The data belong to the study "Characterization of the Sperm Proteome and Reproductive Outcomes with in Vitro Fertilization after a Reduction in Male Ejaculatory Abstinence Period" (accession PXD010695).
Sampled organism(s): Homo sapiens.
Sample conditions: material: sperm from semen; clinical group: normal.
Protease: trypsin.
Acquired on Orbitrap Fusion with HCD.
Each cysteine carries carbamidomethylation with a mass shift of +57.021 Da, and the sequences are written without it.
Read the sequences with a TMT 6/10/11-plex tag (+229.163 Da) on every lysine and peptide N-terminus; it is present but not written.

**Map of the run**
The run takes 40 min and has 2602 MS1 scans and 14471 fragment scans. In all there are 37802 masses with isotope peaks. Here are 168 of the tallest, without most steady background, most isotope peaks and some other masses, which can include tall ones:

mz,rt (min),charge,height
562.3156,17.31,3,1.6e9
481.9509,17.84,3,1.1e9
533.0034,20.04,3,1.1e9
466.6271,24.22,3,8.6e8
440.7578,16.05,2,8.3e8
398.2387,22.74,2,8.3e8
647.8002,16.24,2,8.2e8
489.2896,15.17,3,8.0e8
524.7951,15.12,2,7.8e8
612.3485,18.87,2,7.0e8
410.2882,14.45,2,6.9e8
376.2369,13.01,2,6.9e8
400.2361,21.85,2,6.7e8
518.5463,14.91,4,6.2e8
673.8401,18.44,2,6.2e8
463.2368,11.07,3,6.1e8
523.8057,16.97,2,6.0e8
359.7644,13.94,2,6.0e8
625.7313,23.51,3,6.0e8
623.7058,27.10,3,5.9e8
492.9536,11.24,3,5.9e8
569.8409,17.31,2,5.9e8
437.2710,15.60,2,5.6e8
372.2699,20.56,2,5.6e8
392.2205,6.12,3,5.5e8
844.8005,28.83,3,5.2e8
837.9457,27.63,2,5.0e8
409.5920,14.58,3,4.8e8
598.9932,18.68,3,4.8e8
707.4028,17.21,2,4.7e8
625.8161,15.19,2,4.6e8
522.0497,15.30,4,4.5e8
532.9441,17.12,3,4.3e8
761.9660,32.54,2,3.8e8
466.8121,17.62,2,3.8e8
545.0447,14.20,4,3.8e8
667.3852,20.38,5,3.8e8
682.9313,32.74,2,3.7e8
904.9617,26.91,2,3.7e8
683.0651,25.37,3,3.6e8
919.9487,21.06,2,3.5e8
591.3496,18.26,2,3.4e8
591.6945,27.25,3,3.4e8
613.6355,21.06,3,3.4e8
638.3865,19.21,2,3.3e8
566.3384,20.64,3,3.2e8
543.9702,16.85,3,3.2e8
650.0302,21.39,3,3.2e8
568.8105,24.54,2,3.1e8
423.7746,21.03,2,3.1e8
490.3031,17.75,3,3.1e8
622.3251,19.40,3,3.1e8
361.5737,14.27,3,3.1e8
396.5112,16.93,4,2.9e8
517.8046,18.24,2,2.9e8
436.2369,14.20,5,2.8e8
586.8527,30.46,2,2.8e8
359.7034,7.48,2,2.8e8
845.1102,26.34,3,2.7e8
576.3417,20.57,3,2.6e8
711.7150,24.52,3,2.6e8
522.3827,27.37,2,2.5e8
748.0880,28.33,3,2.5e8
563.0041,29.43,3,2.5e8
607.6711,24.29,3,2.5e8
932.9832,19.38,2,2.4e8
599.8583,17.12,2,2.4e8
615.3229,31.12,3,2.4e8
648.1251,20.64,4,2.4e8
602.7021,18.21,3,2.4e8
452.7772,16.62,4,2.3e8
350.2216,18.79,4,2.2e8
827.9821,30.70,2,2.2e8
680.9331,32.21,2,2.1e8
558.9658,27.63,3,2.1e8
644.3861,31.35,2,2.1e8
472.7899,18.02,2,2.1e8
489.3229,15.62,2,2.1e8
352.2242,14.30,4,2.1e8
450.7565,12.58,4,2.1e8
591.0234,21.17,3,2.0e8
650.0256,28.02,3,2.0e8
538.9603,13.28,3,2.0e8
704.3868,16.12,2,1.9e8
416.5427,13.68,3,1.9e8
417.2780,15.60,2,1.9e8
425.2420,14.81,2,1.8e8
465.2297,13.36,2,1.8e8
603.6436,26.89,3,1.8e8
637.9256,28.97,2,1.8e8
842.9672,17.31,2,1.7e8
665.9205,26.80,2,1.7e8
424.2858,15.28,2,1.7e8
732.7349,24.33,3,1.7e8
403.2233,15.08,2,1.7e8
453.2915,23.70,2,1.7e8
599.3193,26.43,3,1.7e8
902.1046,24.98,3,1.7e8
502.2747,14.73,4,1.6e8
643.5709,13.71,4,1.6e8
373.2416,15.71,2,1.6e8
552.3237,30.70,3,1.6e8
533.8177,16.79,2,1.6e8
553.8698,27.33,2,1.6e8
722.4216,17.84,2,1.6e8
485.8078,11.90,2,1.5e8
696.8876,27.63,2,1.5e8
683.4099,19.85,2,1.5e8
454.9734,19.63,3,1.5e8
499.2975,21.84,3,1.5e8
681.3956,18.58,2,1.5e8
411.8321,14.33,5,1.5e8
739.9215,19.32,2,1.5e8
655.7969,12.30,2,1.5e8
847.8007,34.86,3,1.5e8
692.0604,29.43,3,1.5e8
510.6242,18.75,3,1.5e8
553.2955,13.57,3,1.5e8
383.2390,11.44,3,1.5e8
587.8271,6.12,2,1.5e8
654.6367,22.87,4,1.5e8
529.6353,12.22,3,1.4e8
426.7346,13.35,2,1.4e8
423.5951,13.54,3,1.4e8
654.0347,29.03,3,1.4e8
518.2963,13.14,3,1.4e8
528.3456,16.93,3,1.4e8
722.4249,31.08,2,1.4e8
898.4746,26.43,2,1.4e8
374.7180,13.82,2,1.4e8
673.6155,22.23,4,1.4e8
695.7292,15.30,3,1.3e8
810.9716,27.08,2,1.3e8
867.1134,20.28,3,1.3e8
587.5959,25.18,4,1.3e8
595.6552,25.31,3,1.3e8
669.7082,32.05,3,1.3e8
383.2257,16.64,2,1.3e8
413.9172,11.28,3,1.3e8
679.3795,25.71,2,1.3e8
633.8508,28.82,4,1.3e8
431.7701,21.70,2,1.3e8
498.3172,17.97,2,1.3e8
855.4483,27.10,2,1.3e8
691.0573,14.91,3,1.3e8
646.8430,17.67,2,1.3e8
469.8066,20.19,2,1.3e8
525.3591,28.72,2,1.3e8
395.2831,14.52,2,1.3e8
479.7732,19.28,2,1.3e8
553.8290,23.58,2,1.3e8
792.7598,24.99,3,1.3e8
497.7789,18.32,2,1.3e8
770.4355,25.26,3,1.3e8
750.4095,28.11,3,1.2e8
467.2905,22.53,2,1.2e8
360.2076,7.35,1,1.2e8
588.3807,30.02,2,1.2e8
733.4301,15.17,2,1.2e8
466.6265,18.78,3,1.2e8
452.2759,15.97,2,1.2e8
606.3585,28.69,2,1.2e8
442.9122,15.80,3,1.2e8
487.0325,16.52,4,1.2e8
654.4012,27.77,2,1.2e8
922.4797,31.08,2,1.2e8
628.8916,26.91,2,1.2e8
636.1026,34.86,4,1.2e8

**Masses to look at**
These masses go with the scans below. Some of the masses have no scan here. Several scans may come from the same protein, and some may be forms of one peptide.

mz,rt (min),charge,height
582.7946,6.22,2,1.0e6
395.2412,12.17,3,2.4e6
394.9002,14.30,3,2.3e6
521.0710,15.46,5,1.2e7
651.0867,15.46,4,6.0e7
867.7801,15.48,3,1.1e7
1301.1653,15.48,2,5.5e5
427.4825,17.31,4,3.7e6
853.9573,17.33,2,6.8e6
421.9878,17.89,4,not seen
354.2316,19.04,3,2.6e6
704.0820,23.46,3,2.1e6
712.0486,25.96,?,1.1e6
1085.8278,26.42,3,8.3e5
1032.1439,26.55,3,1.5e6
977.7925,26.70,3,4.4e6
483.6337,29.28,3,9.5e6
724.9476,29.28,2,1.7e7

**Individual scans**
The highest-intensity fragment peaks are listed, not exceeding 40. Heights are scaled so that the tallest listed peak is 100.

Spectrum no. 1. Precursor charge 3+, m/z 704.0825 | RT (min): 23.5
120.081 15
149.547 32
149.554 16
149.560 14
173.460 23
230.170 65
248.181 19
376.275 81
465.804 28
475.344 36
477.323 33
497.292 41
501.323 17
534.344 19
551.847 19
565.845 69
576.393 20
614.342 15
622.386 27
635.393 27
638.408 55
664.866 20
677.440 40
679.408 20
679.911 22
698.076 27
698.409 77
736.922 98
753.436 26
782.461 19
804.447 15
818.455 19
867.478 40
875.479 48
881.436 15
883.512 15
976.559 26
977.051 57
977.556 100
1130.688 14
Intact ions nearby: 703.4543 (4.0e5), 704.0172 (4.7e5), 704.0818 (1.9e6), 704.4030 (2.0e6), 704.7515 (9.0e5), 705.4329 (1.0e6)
Ranking:
  LKTEAELNDYVK - firm
Peak annotations: 230.170 is cleaved tag, 376.275 is y1, 465.804 is b4^2, 475.344 is y2, 501.323 is b5^2, 565.845 is b6^2, 622.386 is b7^2, 638.408 is y3, 679.408 is b8^2, 679.911 is b8^2 isotope, 698.076 is parent-18^3, 698.409 is parent-17^3, 736.922 is b9^2, 753.436 is y4, 818.455 is b10^2, 867.478 is y5, 1130.688 is b6
Probable second peptide in the scan: KQYDSFTFTASK (3+, m/z 704.07): 534.344 is y3, 635.393 is y4, 782.461 is y5, 883.512 is y6

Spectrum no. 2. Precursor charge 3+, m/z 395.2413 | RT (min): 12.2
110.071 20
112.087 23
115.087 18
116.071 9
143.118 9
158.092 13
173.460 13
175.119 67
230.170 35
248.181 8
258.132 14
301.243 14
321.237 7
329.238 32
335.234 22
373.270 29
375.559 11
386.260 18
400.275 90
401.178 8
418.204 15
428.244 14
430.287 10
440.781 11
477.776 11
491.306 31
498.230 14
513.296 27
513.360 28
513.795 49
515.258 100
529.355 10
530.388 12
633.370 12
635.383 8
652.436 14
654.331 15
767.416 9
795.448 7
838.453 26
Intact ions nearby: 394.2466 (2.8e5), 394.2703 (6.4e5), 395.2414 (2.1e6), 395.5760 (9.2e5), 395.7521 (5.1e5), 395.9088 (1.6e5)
Ranking:
  VAIRPNER - firm
Peak annotations: 112.087 is immonium R-17, 158.092 is y1-17, 175.119 is y1, 230.170 is cleaved tag, 258.132 is y4^2, 301.243 is a1, 329.238 is b1, 335.234 is b4^2, 400.275 is b2, 401.178 is y3-17, 418.204 is y3, 428.244 is y7^2, 440.781 is b6^2, 498.230 is y4-17, 513.360 is b3, 515.258 is y4, 652.436 is b4-17, 654.331 is y5-17, 767.416 is y6-17, 838.453 is y7-17

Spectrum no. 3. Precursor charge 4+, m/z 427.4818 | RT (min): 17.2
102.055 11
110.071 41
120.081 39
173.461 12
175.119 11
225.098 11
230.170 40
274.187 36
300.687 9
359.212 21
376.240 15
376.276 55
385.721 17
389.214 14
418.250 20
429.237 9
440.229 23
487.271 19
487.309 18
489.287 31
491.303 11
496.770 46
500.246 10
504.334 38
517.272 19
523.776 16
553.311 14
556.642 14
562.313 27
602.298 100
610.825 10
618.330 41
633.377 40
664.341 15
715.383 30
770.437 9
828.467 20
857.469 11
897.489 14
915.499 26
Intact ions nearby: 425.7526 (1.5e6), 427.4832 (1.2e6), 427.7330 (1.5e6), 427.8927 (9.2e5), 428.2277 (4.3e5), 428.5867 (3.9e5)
Ranking: not identified

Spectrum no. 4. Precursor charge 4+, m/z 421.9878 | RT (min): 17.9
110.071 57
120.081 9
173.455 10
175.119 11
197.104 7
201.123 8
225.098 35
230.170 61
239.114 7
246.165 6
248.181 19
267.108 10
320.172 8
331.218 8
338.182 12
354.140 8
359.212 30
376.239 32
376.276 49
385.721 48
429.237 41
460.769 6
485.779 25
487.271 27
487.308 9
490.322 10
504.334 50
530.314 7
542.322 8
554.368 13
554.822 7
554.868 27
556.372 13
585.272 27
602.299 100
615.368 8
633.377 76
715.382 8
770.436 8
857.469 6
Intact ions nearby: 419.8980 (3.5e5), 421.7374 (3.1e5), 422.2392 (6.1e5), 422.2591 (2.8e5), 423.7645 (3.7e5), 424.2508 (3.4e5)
Ranking:
  EQDLLSHEQK - firm
Peak annotations: 110.071 is immonium H, 197.104 is SH-28 internal, 201.123 is LS internal, 225.098 is SH internal, 230.170 is cleaved tag, 239.114 is HE-28 internal, 267.108 is HE internal, 320.172 is LSH-18 internal, 331.218 is a1, 338.182 is LSH internal, 354.140 is SHE internal, 359.212 is b1, 376.276 is y1, 385.721 is y4^2, 429.237 is y5^2, 485.779 is y6^2, 487.271 is b2, 487.308 is y2-17, 504.334 is y2, 542.322 is y7^2, 585.272 is b3-17, 602.299 is b3, 615.368 is y3-18, 633.377 is y3, 715.382 is b4, 770.436 is y4, 857.469 is y5

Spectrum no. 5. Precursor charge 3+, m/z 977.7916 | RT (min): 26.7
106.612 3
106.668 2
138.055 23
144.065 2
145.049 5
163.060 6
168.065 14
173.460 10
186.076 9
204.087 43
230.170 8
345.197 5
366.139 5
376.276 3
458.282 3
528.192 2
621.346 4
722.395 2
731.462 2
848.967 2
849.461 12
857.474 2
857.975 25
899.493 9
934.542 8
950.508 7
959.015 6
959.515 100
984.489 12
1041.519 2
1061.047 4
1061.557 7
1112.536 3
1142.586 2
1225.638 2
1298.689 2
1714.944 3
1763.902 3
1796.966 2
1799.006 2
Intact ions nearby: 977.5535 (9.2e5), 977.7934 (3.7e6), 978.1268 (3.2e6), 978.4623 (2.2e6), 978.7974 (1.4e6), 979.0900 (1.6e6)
Ranking:
  DIYTFDGALN(HexNAc2Hex5)K - good
Peak annotations: 138.055 is HexNAc fragment, 144.065 is HexNAc fragment, 168.065 is HexNAc-2H2O, 186.076 is HexNAc-H2O, 204.087 is HexNAc, 230.170 is cleaved tag, 345.197 is b1, 366.139 is HexHexNAc, 376.276 is y1, 458.282 is b2, 528.192 is Hex2HexNAc, 621.346 is b3, 722.395 is b4, 731.462 is y5, 857.975 is Y0^2, 959.515 is Y1^2, 984.489 is b6, 1041.519 is b7, 1061.047 is Y2^2, 1061.557 is Y2^2 isotope, 1225.638 is b9, 1714.944 is Y0

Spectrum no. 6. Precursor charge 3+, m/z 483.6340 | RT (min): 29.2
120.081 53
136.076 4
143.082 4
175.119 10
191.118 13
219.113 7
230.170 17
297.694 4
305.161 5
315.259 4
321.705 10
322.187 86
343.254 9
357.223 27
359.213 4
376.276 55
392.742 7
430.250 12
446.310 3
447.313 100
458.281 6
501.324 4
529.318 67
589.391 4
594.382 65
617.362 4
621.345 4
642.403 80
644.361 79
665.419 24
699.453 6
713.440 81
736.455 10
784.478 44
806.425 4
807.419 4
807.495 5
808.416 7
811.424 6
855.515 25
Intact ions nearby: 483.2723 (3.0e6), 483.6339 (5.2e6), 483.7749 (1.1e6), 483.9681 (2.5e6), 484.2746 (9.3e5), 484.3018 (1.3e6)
Ranking:
  EAVIAAAFAK - firm
Peak annotations: 120.081 is immonium F, 143.082 is AA internal, 191.118 is AF-28 internal, 219.113 is AF internal, 230.170 is cleaved tag, 297.694 is y3^2, 359.213 is b1, 376.276 is y1, 430.250 is b2, 447.313 is y2, 501.324 is a3, 529.318 is b3, 594.382 is y3, 642.403 is b4, 665.419 is y4, 713.440 is b5, 736.455 is y5, 784.478 is b6, 807.495 is y6, 855.515 is b7

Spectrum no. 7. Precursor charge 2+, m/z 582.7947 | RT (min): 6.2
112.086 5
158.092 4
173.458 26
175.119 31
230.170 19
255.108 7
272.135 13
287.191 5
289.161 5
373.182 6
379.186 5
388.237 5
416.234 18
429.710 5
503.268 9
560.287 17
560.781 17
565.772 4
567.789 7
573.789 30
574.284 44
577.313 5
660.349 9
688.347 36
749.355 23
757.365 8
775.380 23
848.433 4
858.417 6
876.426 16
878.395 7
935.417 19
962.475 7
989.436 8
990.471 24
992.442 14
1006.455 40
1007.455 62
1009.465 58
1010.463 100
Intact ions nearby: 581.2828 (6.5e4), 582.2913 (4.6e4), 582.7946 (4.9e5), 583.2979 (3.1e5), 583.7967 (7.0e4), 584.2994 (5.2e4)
Ranking:
  GESGQSTNR - firm
Peak annotations: 112.086 is immonium R-17, 158.092 is y1-17, 175.119 is y1, 230.170 is cleaved tag, 272.135 is y2-17, 287.191 is b1, 289.161 is y2, 373.182 is y3-17, 388.237 is a2, 416.234 is b2, 503.268 is b3, 560.287 is b4, 573.789 is parent-18^2, 574.284 is parent-17^2, 660.349 is a5, 688.347 is b5, 749.355 is y7, 757.365 is b6-18, 775.380 is b6, 848.433 is a7, 858.417 is b7-18, 876.426 is b7, 878.395 is y8, 962.475 is a8, 990.471 is b8

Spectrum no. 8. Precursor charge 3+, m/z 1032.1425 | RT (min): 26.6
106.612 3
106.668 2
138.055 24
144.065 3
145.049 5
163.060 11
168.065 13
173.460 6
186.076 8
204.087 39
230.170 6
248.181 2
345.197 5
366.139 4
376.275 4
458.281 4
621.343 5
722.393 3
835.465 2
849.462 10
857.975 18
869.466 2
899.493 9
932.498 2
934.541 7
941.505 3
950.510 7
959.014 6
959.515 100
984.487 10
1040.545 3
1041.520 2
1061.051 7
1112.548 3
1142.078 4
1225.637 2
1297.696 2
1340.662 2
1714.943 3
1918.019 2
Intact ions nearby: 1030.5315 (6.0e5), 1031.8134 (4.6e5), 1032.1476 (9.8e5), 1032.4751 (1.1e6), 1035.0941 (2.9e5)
Ranking:
  DIYTFDGALN(HexNAc2Hex6)K as its M+1 isotope - good
Peak annotations: 138.055 is HexNAc fragment, 144.065 is HexNAc fragment, 168.065 is HexNAc-2H2O, 186.076 is HexNAc-H2O, 204.087 is HexNAc, 230.170 is cleaved tag, 345.197 is b1, 366.139 is HexHexNAc, 376.275 is y1, 458.281 is b2, 621.343 is b3, 722.393 is b4, 857.975 is Y0^2, 869.466 is b5, 959.515 is Y1^2, 984.487 is b6, 1041.520 is b7, 1061.051 is Y2^2, 1112.548 is b8, 1142.078 is Y3^2, 1225.637 is b9, 1714.943 is Y0, 1918.019 is Y1

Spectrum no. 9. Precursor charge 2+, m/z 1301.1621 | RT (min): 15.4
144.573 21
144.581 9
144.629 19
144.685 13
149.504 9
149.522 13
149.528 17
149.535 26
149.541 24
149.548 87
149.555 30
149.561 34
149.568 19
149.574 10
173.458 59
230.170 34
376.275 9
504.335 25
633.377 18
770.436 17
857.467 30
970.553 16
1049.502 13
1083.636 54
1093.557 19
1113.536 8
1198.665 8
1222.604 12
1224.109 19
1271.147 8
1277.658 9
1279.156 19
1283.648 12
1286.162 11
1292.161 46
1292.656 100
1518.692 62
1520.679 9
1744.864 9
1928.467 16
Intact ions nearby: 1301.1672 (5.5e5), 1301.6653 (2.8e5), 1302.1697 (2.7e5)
Against scan 4, this peptide measures about 916.39 Da heavier. The peaks in common include scan 4's y1, y2, y3, y4 and y5. Shifted by that mass: that scan's b3 to 1518.692 (b12 here).
Ranking:
  GESGQSTNREQDLLSHEQK - firm
Peak annotations: 230.170 is cleaved tag, 376.275 is y1, 504.335 is y2, 633.377 is y3, 770.436 is y4, 857.467 is y5, 970.553 is y6, 1049.502 is b17^2, 1083.636 is y7, 1093.557 is y17^2, 1113.536 is b18^2, 1198.665 is y8, 1292.161 is parent-18^2, 1292.656 is parent-17^2, 1518.692 is b12, 1744.864 is b14

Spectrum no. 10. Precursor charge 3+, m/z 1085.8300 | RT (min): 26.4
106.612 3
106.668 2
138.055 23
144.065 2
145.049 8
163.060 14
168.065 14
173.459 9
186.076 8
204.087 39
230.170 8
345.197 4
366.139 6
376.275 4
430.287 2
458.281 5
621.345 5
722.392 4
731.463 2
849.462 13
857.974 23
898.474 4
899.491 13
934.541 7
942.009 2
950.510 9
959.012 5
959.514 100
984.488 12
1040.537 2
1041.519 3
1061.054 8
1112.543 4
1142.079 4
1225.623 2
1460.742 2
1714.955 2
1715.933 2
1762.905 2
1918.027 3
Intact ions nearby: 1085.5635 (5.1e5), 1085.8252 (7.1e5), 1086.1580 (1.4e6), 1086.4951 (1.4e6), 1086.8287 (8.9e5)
Ranking:
  DIYTFDGALN(HexNAc2Hex7)K - good
Peak annotations: 138.055 is HexNAc fragment, 144.065 is HexNAc fragment, 168.065 is HexNAc-2H2O, 186.076 is HexNAc-H2O, 204.087 is HexNAc, 230.170 is cleaved tag, 345.197 is b1, 366.139 is HexHexNAc, 376.275 is y1, 430.287 is a2, 458.281 is b2, 621.345 is b3, 722.392 is b4, 731.463 is y5, 857.974 is Y0^2, 959.514 is Y1^2, 984.488 is b6, 1061.054 is Y2^2, 1112.543 is b8, 1142.079 is Y3^2, 1225.623 is b9, 1714.955 is Y0, 1918.027 is Y1

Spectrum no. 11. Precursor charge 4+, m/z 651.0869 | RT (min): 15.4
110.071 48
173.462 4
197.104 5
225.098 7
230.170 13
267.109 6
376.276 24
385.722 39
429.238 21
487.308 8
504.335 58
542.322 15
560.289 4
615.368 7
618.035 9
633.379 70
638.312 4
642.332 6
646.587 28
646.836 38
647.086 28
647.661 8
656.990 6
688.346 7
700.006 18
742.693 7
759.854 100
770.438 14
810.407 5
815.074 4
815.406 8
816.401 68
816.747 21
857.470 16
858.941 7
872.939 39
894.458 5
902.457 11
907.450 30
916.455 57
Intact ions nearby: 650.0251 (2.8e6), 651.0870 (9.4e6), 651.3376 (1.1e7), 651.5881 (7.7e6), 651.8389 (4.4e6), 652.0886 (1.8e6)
The same neutral mass as scan 9, at another charge and at about the same time. Recurring here: scan 9's y1, y2, y3, y4 and y5.
Ranking:
  GESGQSTNREQDLLSHEQK - firm
Peak annotations: 110.071 is immonium H, 197.104 is SH-28 internal, 225.098 is SH internal, 230.170 is cleaved tag, 267.109 is HE internal, 376.276 is y1, 385.722 is y4^2, 429.238 is y5^2, 487.308 is y2-17, 504.335 is y2, 542.322 is y7^2, 560.289 is b4, 615.368 is y3-18, 633.379 is y3, 638.312 is b10^2, 646.587 is parent-18^4, 646.836 is parent-17^4, 647.086 is parent-17^4 isotope, 656.990 is b16^3, 688.346 is b5, 700.006 is b17^3, 742.693 is b18^3, 759.854 is b12^2, 770.438 is y4, 816.401 is b13^2, 857.470 is y5, 872.939 is b14^2, 907.450 is b15-18^2, 916.455 is b15^2

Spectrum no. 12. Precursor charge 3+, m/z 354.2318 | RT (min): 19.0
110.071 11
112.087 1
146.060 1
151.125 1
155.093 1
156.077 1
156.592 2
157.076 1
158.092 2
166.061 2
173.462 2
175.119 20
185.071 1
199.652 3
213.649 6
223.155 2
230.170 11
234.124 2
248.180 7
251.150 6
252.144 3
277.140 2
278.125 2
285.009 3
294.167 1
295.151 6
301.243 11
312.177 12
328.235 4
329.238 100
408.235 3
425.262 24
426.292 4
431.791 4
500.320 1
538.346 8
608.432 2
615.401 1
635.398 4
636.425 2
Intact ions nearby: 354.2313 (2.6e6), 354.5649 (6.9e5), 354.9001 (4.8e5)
Ranking:
  VPPILHR - firm
Peak annotations: 110.071 is immonium H, 112.087 is immonium R-17, 156.592 is y2^2, 158.092 is y1-17, 175.119 is y1, 223.155 is LH-28 internal, 230.170 is cleaved tag, 251.150 is LH internal, 294.167 is y2-18, 295.151 is y2-17, 301.243 is a1, 312.177 is y2, 329.238 is b1, 408.235 is y3-17, 425.262 is y3, 426.292 is b2, 538.346 is y4, 608.432 is a4, 635.398 is y5, 636.425 is b4

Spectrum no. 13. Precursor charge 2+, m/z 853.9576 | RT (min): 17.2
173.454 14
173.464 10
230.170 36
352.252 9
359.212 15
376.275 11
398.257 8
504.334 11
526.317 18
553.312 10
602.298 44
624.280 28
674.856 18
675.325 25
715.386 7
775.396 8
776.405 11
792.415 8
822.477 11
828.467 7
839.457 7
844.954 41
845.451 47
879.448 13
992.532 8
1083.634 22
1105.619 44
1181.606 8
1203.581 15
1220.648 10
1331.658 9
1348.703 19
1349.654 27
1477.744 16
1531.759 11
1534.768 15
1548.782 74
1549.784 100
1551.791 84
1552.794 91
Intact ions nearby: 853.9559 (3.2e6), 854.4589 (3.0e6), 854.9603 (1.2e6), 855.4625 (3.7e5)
Relative to scan 4, the neutral mass is about 21.98 Da heavier. The peaks in common include scan 4's b1, b3, b4, y1 and y2. Moved by the same mass, divided by the ion's charge: that scan's y4 to 792.415, y5 to 879.448, y7^2 to 553.312.
Ranking:
  EQDLLSHEQK with a sodium ion in place of a proton (+21.982 Da); the site is not settled - good
Peak annotations: 230.170 is cleaved tag, 359.212 is b1, 376.275 is y1, 504.334 is y2, 553.312 is y7^2, 602.298 is b3, 674.856 is y9^2, 715.386 is b4, 775.396 is y4-17, 792.415 is y4, 828.467 is b5, 844.954 is parent-18^2, 845.451 is parent-17^2, 879.448 is y5, 992.532 is y6, 1105.619 is y7, 1203.581 is b8, 1220.648 is y8, 1348.703 is y9

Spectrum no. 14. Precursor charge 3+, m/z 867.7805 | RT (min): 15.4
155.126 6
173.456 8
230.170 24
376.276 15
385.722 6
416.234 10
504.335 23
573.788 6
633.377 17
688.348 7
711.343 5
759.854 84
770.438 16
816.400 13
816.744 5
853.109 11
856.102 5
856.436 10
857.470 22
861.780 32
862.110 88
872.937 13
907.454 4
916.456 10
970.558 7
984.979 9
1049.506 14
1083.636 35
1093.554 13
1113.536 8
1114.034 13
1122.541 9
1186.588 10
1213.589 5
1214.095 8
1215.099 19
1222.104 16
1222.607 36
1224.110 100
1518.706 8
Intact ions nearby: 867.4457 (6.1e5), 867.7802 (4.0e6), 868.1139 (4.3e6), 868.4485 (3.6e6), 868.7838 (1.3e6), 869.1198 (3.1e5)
The same neutral mass as scan 11, at another charge and at about the same time. The peaks in common include scan 11's b14^2, b15^2, y1, y2, y3, y4, y4^2 and y5.
Ranking:
  GESGQSTNREQDLLSHEQK - firm
Peak annotations: 230.170 is cleaved tag, 376.276 is y1, 385.722 is y4^2, 416.234 is b2, 504.335 is y2, 573.788 is b9^2, 633.377 is y3, 688.348 is b5, 759.854 is b12^2, 770.438 is y4, 816.400 is b13^2, 857.470 is y5, 861.780 is parent-18^3, 862.110 is parent-17^3, 872.937 is b14^2, 907.454 is b15-18^2, 916.456 is b15^2, 970.558 is y6, 984.979 is b16^2, 1049.506 is b17^2, 1083.636 is y7, 1093.554 is y17^2, 1113.536 is b18^2, 1114.034 is b18^2 isotope, 1518.706 is b12

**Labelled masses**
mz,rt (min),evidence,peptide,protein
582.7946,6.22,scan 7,GESGQSTNR,SEMG1
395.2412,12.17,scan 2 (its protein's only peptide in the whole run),VAIRPNER,ARHGAP27 (rests on one peptide)
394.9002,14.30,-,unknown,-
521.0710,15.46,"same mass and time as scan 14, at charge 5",GESGQSTNREQDLLSHEQK,SEMG1
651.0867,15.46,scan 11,GESGQSTNREQDLLSHEQK,SEMG1
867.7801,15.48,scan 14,GESGQSTNREQDLLSHEQK,SEMG1
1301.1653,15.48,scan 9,GESGQSTNREQDLLSHEQK,SEMG1
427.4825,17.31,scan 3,unknown,-
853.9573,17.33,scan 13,EQDLLSHEQK + a sodium ion in place of a proton (+21.982 Da) (site open),SEMG1
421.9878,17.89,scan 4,EQDLLSHEQK,SEMG1
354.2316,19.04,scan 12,VPPILHR,WNK4
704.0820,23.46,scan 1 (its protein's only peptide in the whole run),LKTEAELNDYVK,PRSS58 (rests on one peptide)
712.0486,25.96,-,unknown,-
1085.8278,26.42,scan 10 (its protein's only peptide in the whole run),DIYTFDGALN(HexNAc2Hex7)K,CD47 (rests on one peptide)
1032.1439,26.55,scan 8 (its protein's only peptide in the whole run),DIYTFDGALN(HexNAc2Hex6)K as its M+1 isotope,CD47 (rests on one peptide)
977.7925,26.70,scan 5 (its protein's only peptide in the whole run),DIYTFDGALN(HexNAc2Hex5)K,CD47 (rests on one peptide)
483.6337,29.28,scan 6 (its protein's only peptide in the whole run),EAVIAAAFAK,CAPS (rests on one peptide)
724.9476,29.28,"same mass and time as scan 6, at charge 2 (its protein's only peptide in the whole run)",EAVIAAAFAK,CAPS (rests on one peptide)

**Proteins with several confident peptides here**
- Scans 4, 7, 9, 11, 13 and 14: 3 peptides of Semenogelin-1 (SEMG1, P04279). These scans cover residues 405-423 of its 462 residues.